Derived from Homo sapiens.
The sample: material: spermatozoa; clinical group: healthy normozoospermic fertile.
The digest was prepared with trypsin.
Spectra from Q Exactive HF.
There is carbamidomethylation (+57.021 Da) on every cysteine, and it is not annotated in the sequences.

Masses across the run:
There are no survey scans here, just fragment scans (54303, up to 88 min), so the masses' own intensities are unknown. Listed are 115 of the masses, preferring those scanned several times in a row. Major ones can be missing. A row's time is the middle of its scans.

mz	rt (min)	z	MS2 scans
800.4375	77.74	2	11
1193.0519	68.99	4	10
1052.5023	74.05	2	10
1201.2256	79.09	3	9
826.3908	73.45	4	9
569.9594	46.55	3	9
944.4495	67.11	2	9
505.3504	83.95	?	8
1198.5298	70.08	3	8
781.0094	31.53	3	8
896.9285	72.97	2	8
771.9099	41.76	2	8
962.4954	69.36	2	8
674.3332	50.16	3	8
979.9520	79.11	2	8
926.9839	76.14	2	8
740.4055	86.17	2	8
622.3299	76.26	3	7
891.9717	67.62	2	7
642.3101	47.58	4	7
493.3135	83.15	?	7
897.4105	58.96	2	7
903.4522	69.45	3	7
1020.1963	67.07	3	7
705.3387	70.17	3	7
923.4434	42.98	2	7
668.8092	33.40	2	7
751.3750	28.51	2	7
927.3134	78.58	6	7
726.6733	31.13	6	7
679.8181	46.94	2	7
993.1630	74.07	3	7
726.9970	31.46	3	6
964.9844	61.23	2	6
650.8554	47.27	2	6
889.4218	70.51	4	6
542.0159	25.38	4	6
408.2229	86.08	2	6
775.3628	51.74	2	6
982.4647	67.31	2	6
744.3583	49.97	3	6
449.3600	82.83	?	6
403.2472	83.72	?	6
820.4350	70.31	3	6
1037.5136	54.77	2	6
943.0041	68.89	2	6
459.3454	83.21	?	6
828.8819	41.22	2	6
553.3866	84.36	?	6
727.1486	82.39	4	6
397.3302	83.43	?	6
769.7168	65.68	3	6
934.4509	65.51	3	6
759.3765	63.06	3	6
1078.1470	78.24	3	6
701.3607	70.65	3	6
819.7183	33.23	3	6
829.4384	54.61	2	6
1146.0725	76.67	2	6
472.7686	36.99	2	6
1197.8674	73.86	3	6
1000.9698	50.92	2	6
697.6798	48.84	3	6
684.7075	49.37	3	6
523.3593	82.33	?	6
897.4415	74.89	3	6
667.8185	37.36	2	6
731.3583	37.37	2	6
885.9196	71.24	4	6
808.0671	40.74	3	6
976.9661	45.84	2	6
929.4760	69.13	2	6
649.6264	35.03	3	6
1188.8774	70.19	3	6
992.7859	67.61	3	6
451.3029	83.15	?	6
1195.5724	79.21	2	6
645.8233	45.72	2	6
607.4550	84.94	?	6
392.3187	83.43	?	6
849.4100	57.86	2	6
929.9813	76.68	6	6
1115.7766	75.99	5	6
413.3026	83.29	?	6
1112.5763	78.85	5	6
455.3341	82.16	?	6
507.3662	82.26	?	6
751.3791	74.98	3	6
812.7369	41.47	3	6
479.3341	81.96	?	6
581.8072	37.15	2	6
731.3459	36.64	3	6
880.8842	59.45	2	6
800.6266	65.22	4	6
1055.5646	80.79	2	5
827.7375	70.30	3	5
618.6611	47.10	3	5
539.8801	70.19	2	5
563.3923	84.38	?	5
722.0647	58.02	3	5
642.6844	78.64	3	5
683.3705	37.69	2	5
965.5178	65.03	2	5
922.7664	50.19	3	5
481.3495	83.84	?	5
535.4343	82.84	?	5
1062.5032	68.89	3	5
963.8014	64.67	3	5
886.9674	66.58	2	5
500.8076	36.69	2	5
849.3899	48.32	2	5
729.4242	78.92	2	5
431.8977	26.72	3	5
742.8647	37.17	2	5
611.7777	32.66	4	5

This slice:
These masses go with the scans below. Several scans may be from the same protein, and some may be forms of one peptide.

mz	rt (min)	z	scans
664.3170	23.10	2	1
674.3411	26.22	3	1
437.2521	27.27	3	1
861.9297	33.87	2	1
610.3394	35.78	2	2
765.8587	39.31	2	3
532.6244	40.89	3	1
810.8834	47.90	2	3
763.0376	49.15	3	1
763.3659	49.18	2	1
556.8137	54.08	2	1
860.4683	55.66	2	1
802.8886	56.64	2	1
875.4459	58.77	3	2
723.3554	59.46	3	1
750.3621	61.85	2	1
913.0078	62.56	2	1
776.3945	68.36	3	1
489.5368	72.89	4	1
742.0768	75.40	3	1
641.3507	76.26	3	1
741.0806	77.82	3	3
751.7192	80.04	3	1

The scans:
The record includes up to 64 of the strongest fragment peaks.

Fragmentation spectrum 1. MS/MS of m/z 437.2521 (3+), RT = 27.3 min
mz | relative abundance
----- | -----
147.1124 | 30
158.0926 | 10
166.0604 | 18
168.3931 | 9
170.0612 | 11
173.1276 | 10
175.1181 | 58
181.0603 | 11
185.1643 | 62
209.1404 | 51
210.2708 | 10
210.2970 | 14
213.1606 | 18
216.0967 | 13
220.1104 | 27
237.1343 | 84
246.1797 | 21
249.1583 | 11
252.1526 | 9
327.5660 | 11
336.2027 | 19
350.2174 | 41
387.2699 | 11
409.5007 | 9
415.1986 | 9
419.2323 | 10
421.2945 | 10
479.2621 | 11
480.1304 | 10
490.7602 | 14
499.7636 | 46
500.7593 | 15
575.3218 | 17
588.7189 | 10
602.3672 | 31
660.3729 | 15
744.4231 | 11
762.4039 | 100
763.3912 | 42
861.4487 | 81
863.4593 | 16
Leading candidate: VLVHVCGGTLVR, 0.99
Protein: Transmembrane protease serine 12 (TMPRSS12, Q86WS5)
Assigned peaks: y1 175.12, y3 387.27, y6 602.37, y7 762.40, y8 861.45, y9^2 499.76, b2 213.16, y1-NH3 158.09, y9-H2O^2 490.76, a2 185.16, int. VH-CO 209.14, int. GGT 216.10, int. VH 237.13, int. VHV 336.20, int. LVH 350.22

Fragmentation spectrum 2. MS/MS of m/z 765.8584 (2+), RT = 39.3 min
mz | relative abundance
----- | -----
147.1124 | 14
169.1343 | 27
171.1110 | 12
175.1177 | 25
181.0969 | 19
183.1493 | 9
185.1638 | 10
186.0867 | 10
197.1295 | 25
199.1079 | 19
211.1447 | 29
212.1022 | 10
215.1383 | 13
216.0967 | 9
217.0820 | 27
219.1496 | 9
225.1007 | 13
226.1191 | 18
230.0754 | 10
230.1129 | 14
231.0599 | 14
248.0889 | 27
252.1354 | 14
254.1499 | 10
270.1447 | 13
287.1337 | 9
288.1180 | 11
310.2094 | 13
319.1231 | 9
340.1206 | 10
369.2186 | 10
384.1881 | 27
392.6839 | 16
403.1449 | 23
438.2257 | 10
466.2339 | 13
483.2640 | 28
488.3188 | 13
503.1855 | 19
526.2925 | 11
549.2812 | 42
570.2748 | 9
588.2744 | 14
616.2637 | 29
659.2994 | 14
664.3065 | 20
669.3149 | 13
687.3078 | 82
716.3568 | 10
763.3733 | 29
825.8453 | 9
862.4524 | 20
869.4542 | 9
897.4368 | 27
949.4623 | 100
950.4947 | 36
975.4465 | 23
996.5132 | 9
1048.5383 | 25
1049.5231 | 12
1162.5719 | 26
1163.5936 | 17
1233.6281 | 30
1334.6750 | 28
Leading candidate: HSDYLAPLVTDADN, 0.99
Protein: Ciliary microtubule associated protein 1B (CIMAP1B, A8MYP8)
Assigned peaks: y2 248.09, y3 319.12, b2 225.10, b3 340.12, b4 503.19, b5 616.26, b6 687.31, b7^2 392.68, b8 897.44, b9 996.51, b10^2 549.28, y2-H2O 230.08, y2-NH3 231.06, a5 588.27, int. TDA 288.12, int. PLV 310.21, int. TDAD 403.14
Looks chimeric with: VPTANVSVVDLTCR (2+), giving y1 175.12, b2 197.13, y5 664.31, y6 763.37, y9 1048.54, y12 1334.68

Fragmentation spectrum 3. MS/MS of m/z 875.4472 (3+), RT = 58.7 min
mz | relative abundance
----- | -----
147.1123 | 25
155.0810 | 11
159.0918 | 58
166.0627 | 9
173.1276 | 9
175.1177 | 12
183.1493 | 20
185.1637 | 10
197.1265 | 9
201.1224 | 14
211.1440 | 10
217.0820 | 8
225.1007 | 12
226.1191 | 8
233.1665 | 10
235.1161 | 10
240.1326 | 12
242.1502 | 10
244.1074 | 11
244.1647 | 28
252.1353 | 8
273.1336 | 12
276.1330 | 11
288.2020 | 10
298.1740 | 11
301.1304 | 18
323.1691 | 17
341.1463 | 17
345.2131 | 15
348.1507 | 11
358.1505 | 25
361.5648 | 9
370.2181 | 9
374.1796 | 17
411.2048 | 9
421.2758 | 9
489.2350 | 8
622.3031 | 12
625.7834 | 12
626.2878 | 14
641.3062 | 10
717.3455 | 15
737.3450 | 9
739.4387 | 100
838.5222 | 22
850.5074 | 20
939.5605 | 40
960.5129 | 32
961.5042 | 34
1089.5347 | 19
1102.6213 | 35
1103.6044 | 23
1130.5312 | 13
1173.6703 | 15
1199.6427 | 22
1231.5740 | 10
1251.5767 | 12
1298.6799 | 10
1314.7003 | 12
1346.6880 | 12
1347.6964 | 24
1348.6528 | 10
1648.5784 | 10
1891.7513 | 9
Leading candidate: NWGVQAEQQSPGPAAYTVPSLLGPR as its M+1 isotope, 0.85
Protein: Ciliary microtubule associated protein 1B (CIMAP1B, A8MYP8)
Assigned peaks: y1 175.12, y7 739.44, y8 838.52, y9 939.56, y10 1102.62, y11 1173.67, b2 301.13, b3 358.15, a2 273.13, int. GPA 226.12, int. PAA 240.13, int. PGP 252.14, int. TVP 298.17, int. PGPA 323.17, imm W 159.09

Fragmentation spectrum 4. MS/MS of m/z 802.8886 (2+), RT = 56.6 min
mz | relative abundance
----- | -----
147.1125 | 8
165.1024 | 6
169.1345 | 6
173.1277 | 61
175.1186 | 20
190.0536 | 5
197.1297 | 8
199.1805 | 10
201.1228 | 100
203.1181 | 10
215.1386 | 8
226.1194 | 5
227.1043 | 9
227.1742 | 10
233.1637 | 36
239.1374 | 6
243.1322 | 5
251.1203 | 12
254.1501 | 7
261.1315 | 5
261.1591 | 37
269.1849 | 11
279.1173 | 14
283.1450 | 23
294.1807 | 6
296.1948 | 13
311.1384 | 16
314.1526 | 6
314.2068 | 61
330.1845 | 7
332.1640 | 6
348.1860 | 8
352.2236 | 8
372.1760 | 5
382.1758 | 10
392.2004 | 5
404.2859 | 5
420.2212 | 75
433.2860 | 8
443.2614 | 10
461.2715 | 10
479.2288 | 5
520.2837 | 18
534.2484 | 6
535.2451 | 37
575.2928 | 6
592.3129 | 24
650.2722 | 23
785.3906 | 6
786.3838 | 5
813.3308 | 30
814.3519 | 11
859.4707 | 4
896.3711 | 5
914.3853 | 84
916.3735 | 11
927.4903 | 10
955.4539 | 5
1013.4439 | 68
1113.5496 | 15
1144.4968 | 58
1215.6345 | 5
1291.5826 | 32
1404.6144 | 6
Leading candidate: SLLFMVTYDDGSTR, 0.99
Protein: Protein FAM3B (FAM3B, P58499)
Assigned peaks: y1 175.12, y4 420.22, y5 535.25, y6 650.27, y7 813.33, y8 914.39, y9 1013.44, y10 1144.50, y11 1291.58, b2 201.12, b3 314.21, b4 461.27, b5 592.31, y8-H2O 896.37, b3-H2O 296.19, b4-H2O 443.26, a2 173.13, int. LL-CO 199.18, int. LL 227.17, int. LF-CO 233.16, int. FM-CO 251.12, int. LF 261.16, int. FM 279.12, int. MVT-H2O 314.15, int. MVT 332.16, int. LFM 392.20, int. FMVT 479.23

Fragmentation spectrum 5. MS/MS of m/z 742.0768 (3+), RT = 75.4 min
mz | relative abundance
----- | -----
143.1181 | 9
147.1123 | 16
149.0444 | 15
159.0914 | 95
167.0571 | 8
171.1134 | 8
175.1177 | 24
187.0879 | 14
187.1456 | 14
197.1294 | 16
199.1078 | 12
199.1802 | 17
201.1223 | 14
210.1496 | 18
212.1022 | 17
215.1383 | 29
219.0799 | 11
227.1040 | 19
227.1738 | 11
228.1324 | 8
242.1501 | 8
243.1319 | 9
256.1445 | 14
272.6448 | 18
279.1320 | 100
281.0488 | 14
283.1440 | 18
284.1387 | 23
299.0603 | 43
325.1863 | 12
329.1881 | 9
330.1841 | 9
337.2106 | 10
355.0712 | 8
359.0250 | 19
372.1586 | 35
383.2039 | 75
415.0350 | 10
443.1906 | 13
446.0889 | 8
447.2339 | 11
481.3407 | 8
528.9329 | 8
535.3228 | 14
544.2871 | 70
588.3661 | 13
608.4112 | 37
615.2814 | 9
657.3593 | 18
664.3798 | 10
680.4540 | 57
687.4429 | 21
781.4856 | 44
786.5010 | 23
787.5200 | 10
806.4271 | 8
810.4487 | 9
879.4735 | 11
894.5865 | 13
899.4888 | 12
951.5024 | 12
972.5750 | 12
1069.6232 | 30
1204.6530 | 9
Leading candidate: IIGGTEAQAGAWPWVVSLQIK, 0.90
Protein: Transmembrane protease serine 12 (TMPRSS12, Q86WS5)
Assigned peaks: y1 147.11, y5 588.37, y6 687.44, y7 786.50, y8 972.58, y9 1069.62, y9^2 535.32, b2 227.17, b11-H2O 951.50, a2 199.18, int. IGG 228.13, int. PWV 383.20, imm W 159.09

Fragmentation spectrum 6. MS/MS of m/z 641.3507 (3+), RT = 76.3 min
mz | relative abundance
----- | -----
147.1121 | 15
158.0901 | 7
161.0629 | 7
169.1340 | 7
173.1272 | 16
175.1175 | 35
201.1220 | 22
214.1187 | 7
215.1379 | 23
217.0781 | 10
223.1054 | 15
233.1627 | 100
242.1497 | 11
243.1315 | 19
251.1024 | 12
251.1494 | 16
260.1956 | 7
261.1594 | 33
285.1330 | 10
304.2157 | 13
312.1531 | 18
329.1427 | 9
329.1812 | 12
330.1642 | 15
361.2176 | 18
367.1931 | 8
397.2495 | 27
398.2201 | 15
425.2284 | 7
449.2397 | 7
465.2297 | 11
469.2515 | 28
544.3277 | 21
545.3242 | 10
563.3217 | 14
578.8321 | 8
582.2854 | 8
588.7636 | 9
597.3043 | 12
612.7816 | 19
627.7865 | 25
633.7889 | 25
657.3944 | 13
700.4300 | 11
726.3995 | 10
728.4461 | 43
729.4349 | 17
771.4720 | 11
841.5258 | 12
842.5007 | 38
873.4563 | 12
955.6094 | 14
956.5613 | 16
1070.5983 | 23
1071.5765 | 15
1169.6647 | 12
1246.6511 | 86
Leading candidate: FILESYVNDIALFHLK, 0.99
Protein: Transmembrane protease serine 12 (TMPRSS12, Q86WS5)
Assigned peaks: y1 147.11, y2 260.20, y3 397.25, y4 544.33, y6 728.45, y7 841.53, y8 956.56, y9 1070.60, y10 1169.66, b2 261.16, a2 233.16, int. LES-H2O 312.15, int. VND 329.14, int. LES 330.16, int. LFH 398.22, int. ALFH 469.25

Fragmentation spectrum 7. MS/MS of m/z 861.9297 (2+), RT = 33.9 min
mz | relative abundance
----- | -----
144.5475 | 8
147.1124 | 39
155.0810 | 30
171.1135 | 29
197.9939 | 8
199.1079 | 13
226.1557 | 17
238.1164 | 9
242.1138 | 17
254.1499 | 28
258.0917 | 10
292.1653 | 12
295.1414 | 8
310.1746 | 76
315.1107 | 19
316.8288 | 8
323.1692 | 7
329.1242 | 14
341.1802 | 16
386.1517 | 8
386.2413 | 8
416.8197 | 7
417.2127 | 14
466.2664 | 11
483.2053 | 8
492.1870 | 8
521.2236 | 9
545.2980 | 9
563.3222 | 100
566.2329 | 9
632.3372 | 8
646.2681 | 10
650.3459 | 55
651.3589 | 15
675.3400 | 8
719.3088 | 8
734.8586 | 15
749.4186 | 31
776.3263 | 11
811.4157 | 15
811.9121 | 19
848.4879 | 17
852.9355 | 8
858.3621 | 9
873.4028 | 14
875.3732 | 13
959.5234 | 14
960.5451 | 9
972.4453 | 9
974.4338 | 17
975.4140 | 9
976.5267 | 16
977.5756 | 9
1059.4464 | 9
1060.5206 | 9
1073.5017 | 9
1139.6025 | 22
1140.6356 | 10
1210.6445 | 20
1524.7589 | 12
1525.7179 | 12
Leading candidate: TPGPCAYQVVSPGVYK, 0.99
Protein: Ciliary microtubule associated protein 1B (CIMAP1B, A8MYP8)
Assigned peaks: y1 147.11, y2 310.17, y4 466.27, y5 563.32, y6 650.35, y7 749.42, y8 848.49, y10 1139.60, y11 1210.64, y14 1524.76, y15^2 811.42, b2 199.11, b8 875.37, b9 974.43, b10 1073.50, y2-H2O 292.17, y6-H2O 632.34, y9-NH3 959.52, b3-H2O 238.12, b6-H2O 566.23, b8-NH3 858.36, a2 171.11, p-H2O^2 852.94, int. PG 155.08, int. SPG 242.11, int. PGV 254.15, int. PC 258.09, int. GPC 315.11, int. VSPG 341.18, int. GPCA 386.15, int. PGVY 417.21, int. PGPCA 483.21, int. PCAY 492.19, int. PGPCAY 646.27, y15^2 iso1 811.91

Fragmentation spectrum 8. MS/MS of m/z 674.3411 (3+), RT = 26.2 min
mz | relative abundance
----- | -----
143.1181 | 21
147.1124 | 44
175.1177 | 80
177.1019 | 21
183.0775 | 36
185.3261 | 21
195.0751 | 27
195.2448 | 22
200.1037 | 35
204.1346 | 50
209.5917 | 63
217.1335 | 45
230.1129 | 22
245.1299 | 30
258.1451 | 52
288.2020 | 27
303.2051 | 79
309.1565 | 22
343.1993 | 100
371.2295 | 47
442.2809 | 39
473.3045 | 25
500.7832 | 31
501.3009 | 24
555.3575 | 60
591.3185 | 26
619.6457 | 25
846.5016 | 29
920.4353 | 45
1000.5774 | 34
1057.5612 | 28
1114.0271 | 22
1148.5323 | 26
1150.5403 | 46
Leading candidate: FPTQQTTCGPGPGHLVPAR, 0.90
Protein: Ciliary microtubule associated protein 1B (CIMAP1B, A8MYP8)
Assigned peaks: y1 175.12, y4 442.28, y5 555.36, y8 846.50, y10 1000.58, y10^2 500.78, b2 245.13, a2 217.13, int. GPGP 309.16

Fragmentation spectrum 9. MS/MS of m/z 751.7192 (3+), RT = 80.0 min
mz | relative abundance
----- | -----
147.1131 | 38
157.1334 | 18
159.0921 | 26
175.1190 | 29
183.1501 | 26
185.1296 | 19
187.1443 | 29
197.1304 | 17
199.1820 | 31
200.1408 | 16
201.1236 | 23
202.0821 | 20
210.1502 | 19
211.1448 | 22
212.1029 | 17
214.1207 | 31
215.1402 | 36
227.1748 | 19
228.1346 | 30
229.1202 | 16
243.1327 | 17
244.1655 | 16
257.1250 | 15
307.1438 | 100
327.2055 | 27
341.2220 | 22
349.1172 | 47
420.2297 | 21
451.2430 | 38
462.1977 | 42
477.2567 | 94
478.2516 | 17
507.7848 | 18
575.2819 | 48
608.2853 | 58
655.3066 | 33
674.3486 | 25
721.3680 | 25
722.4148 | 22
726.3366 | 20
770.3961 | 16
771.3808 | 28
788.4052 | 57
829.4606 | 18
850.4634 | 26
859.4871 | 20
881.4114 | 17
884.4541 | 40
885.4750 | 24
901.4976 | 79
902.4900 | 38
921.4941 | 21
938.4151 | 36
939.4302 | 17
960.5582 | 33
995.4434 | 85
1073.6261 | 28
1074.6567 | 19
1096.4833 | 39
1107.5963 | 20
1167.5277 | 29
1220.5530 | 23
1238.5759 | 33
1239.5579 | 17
Leading candidate: NSM(ox)LIVNLLAATGGCLMGLCK as its M+1 isotope, 0.99
Protein: Solute carrier family 2, facilitated glucose transporter member 14 (SLC2A14, Q8TDB8)
Assigned peaks: y1 147.11, y2 307.14, y3 420.23, y4 477.26, y5 608.29, y6 721.37, y7 881.41, y8 938.42, y9 995.44, y10 1096.48, y11 1167.53, y12 1238.58, b2 202.08, b3 349.12, b4 462.20, b5 575.28, b6 674.35, b7 788.41, b8 901.50, y12-H2O 1220.55, b7-H2O 770.40, b7-NH3 771.38, b8-NH3 884.45, int. LA-CO 157.13, int. LA 185.13, int. LI-CO 199.18, int. NL-CO 200.14, int. LI 227.17, int. NL 228.13

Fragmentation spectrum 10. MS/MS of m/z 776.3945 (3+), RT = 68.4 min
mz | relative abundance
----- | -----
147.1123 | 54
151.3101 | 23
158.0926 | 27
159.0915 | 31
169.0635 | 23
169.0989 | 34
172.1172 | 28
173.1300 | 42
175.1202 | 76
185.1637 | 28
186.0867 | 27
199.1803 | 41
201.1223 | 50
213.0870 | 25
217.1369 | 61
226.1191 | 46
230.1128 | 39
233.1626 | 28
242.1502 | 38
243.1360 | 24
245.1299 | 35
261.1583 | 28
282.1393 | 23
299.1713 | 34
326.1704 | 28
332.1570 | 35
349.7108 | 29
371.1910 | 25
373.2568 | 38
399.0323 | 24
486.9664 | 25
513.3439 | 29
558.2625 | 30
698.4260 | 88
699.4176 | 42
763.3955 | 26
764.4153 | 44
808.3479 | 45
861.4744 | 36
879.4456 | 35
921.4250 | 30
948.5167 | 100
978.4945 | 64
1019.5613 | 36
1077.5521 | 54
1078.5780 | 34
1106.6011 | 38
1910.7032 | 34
Leading candidate: MIFGACAGLIGQSASYPLDVVR as its M+2 isotope, 0.80 or MIFGACAGLIGQ(deam)SASYPLDVVR as its M+1 isotope, 0.10
Either deamidation, or the instrument picked a heavier isotope.
Protein: Mitochondrial coenzyme A transporter SLC25A42 (SLC25A42, Q86VD7)
Assigned peaks, assuming the first: y1 175.12, y3 373.26, y6 698.43, y6^2 349.71, y7 861.47, y8 948.52, y9 1019.56, y10 1106.60, b2 245.13, b8 808.35, b9 921.43, y1-NH3 158.09, a2 217.14, int. AGL 242.15, int. IGQ 299.17, int. PLD 326.17

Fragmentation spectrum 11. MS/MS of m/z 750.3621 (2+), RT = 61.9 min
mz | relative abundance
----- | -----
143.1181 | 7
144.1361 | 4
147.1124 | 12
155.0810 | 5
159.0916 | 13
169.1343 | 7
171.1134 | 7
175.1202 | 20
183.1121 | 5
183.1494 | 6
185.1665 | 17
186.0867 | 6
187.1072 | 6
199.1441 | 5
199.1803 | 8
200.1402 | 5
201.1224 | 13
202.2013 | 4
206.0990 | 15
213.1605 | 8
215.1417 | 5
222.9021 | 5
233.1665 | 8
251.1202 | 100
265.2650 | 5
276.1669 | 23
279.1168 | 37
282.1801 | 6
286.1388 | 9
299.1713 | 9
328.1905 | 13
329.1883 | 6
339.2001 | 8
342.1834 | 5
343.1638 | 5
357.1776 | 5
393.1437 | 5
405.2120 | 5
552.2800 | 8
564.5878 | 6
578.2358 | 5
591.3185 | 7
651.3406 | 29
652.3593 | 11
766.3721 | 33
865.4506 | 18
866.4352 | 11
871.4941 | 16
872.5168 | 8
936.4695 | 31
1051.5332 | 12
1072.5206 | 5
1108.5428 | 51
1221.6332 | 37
Leading candidate: MFLGDAVDVFETR, 0.99
Protein: Nucleoporin p58/p45 (NUP58, Q9BVL2)
Assigned peaks: y1 175.12, y2 276.17, y3 405.21, y4 552.28, y5 651.34, y6 766.37, y7 865.45, y8 936.47, y10 1108.54, y11 1221.63, b2 279.12, a2 251.12, int. LG-CO 143.12, int. LG 171.11, int. LGD 286.14, int. GDAV 343.16, int. LGDA 357.18

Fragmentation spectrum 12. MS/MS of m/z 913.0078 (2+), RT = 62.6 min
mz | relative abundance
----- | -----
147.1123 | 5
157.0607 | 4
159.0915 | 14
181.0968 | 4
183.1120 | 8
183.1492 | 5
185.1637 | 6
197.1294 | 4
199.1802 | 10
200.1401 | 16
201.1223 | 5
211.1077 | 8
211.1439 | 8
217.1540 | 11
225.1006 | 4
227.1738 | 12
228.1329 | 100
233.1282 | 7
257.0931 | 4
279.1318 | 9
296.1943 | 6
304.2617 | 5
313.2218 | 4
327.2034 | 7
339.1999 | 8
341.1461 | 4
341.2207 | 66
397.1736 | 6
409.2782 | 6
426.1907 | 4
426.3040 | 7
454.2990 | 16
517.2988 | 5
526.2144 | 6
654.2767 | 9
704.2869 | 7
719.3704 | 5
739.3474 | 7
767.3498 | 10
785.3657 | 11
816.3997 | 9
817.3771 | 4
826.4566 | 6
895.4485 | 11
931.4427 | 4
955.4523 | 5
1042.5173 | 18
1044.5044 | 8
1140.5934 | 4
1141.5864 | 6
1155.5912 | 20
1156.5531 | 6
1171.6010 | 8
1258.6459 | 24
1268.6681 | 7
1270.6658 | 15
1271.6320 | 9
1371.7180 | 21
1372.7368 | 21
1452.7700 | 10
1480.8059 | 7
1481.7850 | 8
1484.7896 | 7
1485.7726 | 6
Leading candidate: INIILSETDRDPLQVV, 0.99
Protein: NIF3-like protein 1 (NIF3L1, Q9GZT8)
Assigned peaks: y2 217.15, y10 1171.60, y11 1258.65, y12 1371.72, y13 1484.79, b2 228.13, b3 341.22, b4 454.30, b11 1270.67, b13 1480.81, y3-H2O 327.20, b2-NH3 211.11, a2 200.14, a3 313.22, int. LS-H2O 183.11, int. PL-CO 183.15, int. II-CO 199.18, int. LS 201.12, int. PL 211.14, int. II 227.17

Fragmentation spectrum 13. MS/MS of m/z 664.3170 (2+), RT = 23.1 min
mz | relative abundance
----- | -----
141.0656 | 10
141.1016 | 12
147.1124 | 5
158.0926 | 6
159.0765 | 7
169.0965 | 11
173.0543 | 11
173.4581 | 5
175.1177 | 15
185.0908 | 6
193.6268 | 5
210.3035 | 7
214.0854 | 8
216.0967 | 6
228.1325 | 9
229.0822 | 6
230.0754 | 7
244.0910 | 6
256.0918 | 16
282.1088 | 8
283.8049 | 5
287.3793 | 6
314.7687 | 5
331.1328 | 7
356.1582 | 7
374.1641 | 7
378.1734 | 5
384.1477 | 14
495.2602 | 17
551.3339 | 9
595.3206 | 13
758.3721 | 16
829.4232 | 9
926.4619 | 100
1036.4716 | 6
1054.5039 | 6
Leading candidate: GTDGAPAYSIYGR, 0.99
Protein: Ciliary microtubule associated protein 1B (CIMAP1B, A8MYP8)
Assigned peaks: y1 175.12, y5 595.32, y6 758.37, y7 829.42, y8 926.46, b2 159.08, y1-NH3 158.09, y3-NH3 378.17, b2-H2O 141.07, b3-H2O 256.09, b5-H2O 384.15, int. AP-CO 141.10, int. AP 169.10, int. DG 173.05, int. DGA 244.09

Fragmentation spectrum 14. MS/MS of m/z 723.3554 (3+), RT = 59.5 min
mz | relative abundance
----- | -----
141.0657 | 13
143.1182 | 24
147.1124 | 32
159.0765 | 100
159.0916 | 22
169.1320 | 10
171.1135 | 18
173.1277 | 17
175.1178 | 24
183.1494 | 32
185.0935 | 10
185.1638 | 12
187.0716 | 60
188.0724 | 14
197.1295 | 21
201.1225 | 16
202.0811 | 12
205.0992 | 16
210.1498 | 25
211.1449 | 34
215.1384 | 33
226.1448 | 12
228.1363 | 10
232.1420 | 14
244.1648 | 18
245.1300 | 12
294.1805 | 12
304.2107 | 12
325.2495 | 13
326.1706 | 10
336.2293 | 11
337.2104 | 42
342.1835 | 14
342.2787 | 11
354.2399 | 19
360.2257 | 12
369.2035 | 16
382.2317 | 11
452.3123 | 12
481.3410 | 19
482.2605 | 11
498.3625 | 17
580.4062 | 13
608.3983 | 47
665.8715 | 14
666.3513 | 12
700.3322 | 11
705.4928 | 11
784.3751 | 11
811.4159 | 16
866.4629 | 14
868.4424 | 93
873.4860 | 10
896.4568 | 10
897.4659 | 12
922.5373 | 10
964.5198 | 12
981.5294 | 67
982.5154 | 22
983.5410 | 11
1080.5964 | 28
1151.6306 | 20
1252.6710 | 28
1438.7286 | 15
Leading candidate: DASDPLMWTAVIGTNNIHGR, 0.99
Protein: Transmembrane protease serine 12 (TMPRSS12, Q86WS5)
Assigned peaks: y1 175.12, y2 232.14, y3 369.20, y7 811.42, y8 868.44, y9 981.53, y10 1080.60, y11 1151.63, y12 1252.67, y13 1438.73, b2 187.07, y9-H2O^2 482.26, a2 159.08, int. DPL 326.17, int. PLM 342.18, imm W 159.09

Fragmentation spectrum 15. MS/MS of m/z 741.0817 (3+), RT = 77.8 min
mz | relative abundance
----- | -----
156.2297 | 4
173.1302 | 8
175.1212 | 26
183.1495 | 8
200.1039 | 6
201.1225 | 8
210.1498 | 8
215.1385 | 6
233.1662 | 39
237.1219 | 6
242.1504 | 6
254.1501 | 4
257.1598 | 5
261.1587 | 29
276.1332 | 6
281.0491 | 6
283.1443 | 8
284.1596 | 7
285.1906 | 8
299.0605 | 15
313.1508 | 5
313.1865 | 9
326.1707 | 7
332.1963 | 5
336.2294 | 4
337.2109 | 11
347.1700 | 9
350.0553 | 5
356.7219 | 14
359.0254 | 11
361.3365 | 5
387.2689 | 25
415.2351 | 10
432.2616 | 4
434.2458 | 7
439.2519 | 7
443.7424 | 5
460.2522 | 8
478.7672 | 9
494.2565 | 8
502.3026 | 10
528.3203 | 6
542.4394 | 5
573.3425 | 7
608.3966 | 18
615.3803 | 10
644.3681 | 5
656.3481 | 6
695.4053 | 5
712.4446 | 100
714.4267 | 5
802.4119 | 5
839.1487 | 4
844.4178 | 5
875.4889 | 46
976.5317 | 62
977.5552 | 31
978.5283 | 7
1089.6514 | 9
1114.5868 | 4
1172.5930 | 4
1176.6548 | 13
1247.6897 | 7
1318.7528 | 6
Leading candidate: LFAGALAGTTAASLTYPLDLVR, 0.99
Protein: Mitochondrial coenzyme A transporter SLC25A42 (SLC25A42, Q86VD7)
Assigned peaks: y1 175.12, y3 387.27, y4 502.30, y5 615.38, y6 712.44, y6^2 356.72, y7 875.49, y8 976.53, y9 1089.65, y10 1176.65, y11 1247.69, y12 1318.75, b2 261.16, b3 332.20, b5 460.25, b6 573.34, b7 644.37, y2-NH3 257.16, y6-NH3 695.41, b13-H2O 1114.59, a2 233.17, a5 432.26, int. AGA 200.10, int. SL 201.12, int. LT 215.14, int. GAL 242.15, int. FAG 276.13, int. AGAL 313.19, int. PLD 326.17, int. FAGA 347.17, int. PLDL 439.25

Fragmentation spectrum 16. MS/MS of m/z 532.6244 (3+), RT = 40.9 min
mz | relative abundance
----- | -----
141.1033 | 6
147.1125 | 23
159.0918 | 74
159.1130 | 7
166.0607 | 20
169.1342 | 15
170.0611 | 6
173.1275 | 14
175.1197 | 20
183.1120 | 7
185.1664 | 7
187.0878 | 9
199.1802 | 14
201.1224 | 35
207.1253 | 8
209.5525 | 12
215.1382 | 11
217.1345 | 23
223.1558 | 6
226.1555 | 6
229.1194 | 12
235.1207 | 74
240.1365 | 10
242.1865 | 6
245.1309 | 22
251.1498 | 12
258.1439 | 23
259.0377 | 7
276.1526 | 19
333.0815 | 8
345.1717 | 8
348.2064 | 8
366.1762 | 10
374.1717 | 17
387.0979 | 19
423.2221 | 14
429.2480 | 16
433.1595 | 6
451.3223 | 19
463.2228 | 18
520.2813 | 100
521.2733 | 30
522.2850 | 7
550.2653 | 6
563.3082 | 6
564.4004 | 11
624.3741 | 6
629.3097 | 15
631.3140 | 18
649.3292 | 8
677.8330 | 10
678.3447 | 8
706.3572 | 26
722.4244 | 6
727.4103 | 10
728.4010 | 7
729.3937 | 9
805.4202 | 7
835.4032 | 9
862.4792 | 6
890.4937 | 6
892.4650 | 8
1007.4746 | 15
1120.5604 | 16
Leading candidate: IKPHIDSVWPFEK, 0.99
Protein: Synaptic vesicle membrane protein VAT-1 homolog (VAT1, Q99536)
Assigned peaks: y1 147.11, y2 276.15, y3 423.22, y4 520.28, y5 706.36, y6 805.42, y7 892.47, y8 1007.47, y9 1120.56, y10^2 629.31, y11^2 677.83, b2 242.19, b8 890.49, y2-H2O 258.14, y5-NH3^2 345.17, int. HID 366.18, int. PFE 374.17, int. PHIDSV 649.33, imm W 159.09

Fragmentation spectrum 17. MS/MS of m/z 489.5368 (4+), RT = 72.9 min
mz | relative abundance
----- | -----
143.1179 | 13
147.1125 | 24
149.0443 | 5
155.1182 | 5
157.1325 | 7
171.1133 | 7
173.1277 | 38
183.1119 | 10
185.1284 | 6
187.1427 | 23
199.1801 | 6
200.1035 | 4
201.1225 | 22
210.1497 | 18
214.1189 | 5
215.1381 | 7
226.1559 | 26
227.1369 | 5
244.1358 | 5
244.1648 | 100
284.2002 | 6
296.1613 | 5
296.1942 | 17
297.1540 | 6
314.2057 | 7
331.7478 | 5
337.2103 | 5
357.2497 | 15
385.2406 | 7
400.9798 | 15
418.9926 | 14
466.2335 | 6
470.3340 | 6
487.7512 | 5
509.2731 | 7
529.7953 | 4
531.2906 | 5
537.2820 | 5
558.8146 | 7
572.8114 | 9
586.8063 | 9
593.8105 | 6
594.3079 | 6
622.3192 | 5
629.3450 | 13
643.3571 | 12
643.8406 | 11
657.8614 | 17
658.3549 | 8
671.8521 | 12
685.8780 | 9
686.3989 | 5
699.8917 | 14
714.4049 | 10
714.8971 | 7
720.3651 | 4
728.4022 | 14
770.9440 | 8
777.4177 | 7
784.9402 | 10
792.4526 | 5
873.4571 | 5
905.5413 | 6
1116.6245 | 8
Leading candidate: unidentified

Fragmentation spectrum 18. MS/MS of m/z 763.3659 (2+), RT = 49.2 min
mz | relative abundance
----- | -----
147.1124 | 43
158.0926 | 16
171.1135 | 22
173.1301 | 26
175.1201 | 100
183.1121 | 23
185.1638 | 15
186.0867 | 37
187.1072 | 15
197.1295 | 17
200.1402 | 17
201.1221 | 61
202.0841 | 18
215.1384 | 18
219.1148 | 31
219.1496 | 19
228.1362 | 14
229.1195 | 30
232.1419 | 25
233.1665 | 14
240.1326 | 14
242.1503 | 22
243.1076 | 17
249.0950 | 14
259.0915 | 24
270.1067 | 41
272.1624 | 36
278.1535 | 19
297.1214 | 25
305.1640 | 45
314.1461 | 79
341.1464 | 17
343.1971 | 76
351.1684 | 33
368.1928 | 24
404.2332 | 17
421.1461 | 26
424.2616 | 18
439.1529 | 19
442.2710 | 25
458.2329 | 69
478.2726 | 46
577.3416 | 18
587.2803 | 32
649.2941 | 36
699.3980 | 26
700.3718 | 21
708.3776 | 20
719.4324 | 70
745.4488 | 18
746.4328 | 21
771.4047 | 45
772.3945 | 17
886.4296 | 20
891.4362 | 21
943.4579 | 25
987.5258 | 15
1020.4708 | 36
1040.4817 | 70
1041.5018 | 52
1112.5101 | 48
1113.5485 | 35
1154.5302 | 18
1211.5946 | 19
Leading candidate: EELNPGDALEPEGR, 0.99
Protein: Cartilage acidic protein 1 (CRTAC1, Q9NQ79)
Assigned peaks: y1 175.12, y2 232.14, y4 458.23, y5 587.28, y6 700.37, y7 771.40, y8 886.43, y9 943.46, y10 1040.48, y11 1154.53, b2 259.09, y1-NH3 158.09, int. PGDA 341.15

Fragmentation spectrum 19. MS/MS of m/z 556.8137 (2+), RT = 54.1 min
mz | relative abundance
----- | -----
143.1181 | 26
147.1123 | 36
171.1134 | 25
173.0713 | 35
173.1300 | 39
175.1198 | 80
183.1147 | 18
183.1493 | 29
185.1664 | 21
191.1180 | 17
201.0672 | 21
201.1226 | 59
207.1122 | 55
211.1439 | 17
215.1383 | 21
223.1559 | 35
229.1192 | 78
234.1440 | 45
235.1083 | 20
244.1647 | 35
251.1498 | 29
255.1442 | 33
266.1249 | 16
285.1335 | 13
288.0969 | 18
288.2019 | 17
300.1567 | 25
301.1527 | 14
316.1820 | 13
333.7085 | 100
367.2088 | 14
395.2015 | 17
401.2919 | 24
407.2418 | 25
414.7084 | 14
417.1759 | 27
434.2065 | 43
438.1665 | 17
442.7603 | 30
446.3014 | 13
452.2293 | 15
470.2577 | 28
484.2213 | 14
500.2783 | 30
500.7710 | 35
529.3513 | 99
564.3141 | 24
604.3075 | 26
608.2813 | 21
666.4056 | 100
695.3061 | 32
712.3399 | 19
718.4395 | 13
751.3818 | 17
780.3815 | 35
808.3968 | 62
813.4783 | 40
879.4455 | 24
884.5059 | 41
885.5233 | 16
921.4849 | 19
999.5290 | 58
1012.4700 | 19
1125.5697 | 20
Leading candidate: IDAFHQIIR, 0.99
Protein: Peroxisomal membrane protein PMP34 (SLC25A17, O43808)
Assigned peaks: y1 175.12, y2 288.20, y3 401.29, y4 529.35, y5 666.41, y5^2 333.71, y6 813.48, y6^2 407.24, y7 884.51, y7^2 442.76, y8 999.53, y8^2 500.28, b2 229.12, b3 300.16, b6 712.34, b6-NH3 695.31, b7-NH3 808.40, b8-NH3 921.48, a2 201.12, int. HQ 266.12, int. FH 285.13

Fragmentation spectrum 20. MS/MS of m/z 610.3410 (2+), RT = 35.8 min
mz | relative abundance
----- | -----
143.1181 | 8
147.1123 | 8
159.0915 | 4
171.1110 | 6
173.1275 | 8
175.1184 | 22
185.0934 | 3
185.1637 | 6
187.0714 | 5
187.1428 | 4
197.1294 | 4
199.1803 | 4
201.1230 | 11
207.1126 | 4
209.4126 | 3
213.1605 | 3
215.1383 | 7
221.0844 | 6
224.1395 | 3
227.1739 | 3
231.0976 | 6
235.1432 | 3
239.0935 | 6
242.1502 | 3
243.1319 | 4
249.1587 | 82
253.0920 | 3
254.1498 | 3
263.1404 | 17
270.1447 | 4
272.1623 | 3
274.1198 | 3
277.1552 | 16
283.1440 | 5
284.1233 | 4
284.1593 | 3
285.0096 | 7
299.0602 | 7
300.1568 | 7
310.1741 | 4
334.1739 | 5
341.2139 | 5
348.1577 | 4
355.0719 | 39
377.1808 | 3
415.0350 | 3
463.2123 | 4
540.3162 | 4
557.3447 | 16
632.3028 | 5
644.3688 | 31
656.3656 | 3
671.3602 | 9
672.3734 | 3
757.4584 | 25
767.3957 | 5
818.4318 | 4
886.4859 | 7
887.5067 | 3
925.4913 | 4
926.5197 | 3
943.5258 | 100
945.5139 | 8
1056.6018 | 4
Leading candidate: YIGEISPTALR, 0.99
Protein: Solute carrier family 2, facilitated glucose transporter member 14 (SLC2A14, Q8TDB8) (or a close relative)
Assigned peaks: y1 175.12, y5 557.34, y6 644.37, y7 757.46, y8 886.49, y9 943.53, y10 1056.60, b2 277.16, b3 334.17, b4 463.21, y5-NH3 540.32, a2 249.16, int. IG-CO 143.12, int. IG 171.11, int. IS-CO 173.13, int. SP 185.09, int. GE 187.07, int. IS 201.12, int. EI-CO 215.14, int. EI 243.13, int. PTA 270.14, int. IGE 300.16

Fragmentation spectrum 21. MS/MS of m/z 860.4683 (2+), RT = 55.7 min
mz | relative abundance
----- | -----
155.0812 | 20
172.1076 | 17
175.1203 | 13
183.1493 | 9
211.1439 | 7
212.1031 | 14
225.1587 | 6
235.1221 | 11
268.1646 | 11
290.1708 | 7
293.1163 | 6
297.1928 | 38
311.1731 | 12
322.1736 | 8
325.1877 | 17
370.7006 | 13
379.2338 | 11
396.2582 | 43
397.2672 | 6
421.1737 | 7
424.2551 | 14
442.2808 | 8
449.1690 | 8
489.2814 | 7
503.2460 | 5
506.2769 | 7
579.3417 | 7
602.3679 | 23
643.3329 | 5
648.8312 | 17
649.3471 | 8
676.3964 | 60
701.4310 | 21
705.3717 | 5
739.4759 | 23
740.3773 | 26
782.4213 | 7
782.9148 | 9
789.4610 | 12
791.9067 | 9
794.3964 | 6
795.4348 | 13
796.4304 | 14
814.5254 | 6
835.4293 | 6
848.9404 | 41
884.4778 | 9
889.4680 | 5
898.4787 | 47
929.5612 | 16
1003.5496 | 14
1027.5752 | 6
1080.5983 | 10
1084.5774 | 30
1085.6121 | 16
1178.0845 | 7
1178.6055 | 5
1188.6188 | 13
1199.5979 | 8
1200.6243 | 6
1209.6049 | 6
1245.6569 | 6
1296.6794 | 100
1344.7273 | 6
Leading candidate: VGPGLPDGCQPLQLLR, 0.99
Protein: Protein chibby homolog 2 (CBY2, Q8NA61)
Assigned peaks: y1 175.12, y6 739.48, y8 1027.58, y9 1084.58, y10 1199.60, y11 1296.68, y11^2 648.83, y12^2 705.37, y14^2 782.42, b4 311.17, b5 424.26, a5 396.26, int. GPG 212.10, int. PGL 268.16, int. GPGL 325.19

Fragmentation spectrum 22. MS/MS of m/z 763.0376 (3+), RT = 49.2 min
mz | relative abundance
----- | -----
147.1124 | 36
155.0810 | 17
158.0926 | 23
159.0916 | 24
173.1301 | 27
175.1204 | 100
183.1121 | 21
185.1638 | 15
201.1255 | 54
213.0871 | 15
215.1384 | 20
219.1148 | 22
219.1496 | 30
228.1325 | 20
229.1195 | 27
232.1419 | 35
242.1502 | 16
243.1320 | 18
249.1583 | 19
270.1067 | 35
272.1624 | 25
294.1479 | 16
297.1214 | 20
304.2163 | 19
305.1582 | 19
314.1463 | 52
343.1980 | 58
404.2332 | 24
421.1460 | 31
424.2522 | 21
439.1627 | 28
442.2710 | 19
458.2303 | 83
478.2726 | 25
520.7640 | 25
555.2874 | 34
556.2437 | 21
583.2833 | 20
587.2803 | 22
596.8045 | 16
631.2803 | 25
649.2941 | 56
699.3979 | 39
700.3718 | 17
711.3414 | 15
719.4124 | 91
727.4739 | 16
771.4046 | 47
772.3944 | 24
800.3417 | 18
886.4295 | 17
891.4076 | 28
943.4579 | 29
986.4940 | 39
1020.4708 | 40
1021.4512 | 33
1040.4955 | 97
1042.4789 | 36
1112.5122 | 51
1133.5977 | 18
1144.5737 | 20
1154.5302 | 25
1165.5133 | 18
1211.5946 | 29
Compared with scan 18, the neutral mass is about 761.37 Da heavier. Shared peaks include that scan's y4, y5, y6, y7, y8, y9, y10 and y11. Shifted by that mass: scan 18's b2 to 1020.47 (b9 here).
Leading candidate: EHGDPLIEELNPGDALEPEGR, 0.90
Protein: Cartilage acidic protein 1 (CRTAC1, Q9NQ79)
Assigned peaks: y1 175.12, y2 232.14, y4 458.23, y5 587.28, y5^2 294.15, y6 700.37, y7 771.40, y8 886.43, y9 943.46, y10 1040.50, y10^2 520.76, y11 1154.53, b4 439.16, b6 649.29, b8 891.41, b9 1020.47, y1-NH3 158.09, b4-H2O 421.15, b6-H2O 631.28

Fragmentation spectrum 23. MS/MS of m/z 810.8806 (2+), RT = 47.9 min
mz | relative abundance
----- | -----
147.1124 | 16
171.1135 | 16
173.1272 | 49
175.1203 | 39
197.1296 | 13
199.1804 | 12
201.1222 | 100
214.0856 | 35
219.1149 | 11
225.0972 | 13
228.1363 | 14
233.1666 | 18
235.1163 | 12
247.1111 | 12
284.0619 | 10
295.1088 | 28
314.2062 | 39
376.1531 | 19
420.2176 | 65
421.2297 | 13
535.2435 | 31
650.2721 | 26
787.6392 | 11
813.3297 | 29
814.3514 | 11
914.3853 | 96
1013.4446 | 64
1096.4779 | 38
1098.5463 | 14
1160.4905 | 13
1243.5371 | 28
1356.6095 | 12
Against scan 4, the neutral mass is about 15.98 Da heavier. Shared peaks include that scan's b3, y1, y4, y5, y6, y7, y8 and y9. Moved by the same mass: that scan's y10 to 1160.49.
Leading candidate: SLLFM(ox)VTYDDGSTR, 0.99
Protein: Protein FAM3B (FAM3B, P58499)
Assigned peaks: y1 175.12, y4 420.22, y5 535.24, y6 650.27, y7 813.33, y8 914.39, y9 1013.44, y10 1160.49, b2 201.12, b3 314.21, y10-CH4SO 1096.48, a2 173.13, int. M(ox)V-CO 219.11, int. M(ox)V 247.11, int. FM(ox) 295.11

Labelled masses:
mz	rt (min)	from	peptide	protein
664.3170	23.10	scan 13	GTDGAPAYSIYGR	CIMAP1B
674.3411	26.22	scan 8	FPTQQTTCGPGPGHLVPAR	CIMAP1B
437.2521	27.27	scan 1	VLVHVCGGTLVR	TMPRSS12
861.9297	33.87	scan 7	TPGPCAYQVVSPGVYK	CIMAP1B
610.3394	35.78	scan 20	YIGEISPTALR	SLC2A14 (or a close relative)
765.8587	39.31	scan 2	HSDYLAPLVTDADN	CIMAP1B
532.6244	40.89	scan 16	IKPHIDSVWPFEK	VAT1
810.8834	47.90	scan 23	SLLFM(ox)VTYDDGSTR	FAM3B
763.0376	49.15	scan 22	EHGDPLIEELNPGDALEPEGR	CRTAC1
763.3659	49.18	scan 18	EELNPGDALEPEGR	CRTAC1
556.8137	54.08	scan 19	IDAFHQIIR	SLC25A17
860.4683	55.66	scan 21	VGPGLPDGCQPLQLLR	CBY2
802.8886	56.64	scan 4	SLLFMVTYDDGSTR	FAM3B
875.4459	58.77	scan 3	NWGVQAEQQSPGPAAYTVPSLLGPR as its M+1 isotope	CIMAP1B
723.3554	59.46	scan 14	DASDPLMWTAVIGTNNIHGR	TMPRSS12
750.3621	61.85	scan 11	MFLGDAVDVFETR	NUP58
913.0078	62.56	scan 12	INIILSETDRDPLQVV	NIF3L1
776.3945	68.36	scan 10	MIFGACAGLIGQSASYPLDVVR as its M+2 isotope (uncertain)	SLC25A42
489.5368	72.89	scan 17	unassigned	-
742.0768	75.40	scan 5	IIGGTEAQAGAWPWVVSLQIK	TMPRSS12
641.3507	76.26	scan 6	FILESYVNDIALFHLK	TMPRSS12
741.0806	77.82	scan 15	LFAGALAGTTAASLTYPLDLVR	SLC25A42
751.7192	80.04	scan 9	NSM(ox)LIVNLLAATGGCLMGLCK as its M+1 isotope	SLC2A14

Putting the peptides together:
- Scans 1, 5, 6 and 14: 4 peptides of Transmembrane protease serine 12 (TMPRSS12, Q86WS5). These scans cover residues 78-98, 102-113, 126-145 and 163-178 of its 348 residues.
- Scans 2, 3, 7, 8 and 13: 5 peptides of Ciliary microtubule associated protein 1B (CIMAP1B, A8MYP8). These scans cover residues 57-75, 80-92, 129-153, 181-196 and 240-253 of its 253 residues.
- Scans 9 and 20: 2 peptides of Solute carrier family 2, facilitated glucose transporter member 14 (SLC2A14, Q8TDB8). These scans cover residues 116-136 and 165-175 of its 520 residues. 1 of the peptides could also come from a close relative.
- Scans 10 and 15: 2 peptides of Mitochondrial coenzyme A transporter SLC25A42 (SLC25A42, Q86VD7). These scans cover residues 135-156 and 230-251 of its 318 residues.
- Scans 18 and 22: 2 peptides of Cartilage acidic protein 1 (CRTAC1, Q9NQ79). These scans cover residues 383-403 of its 661 residues.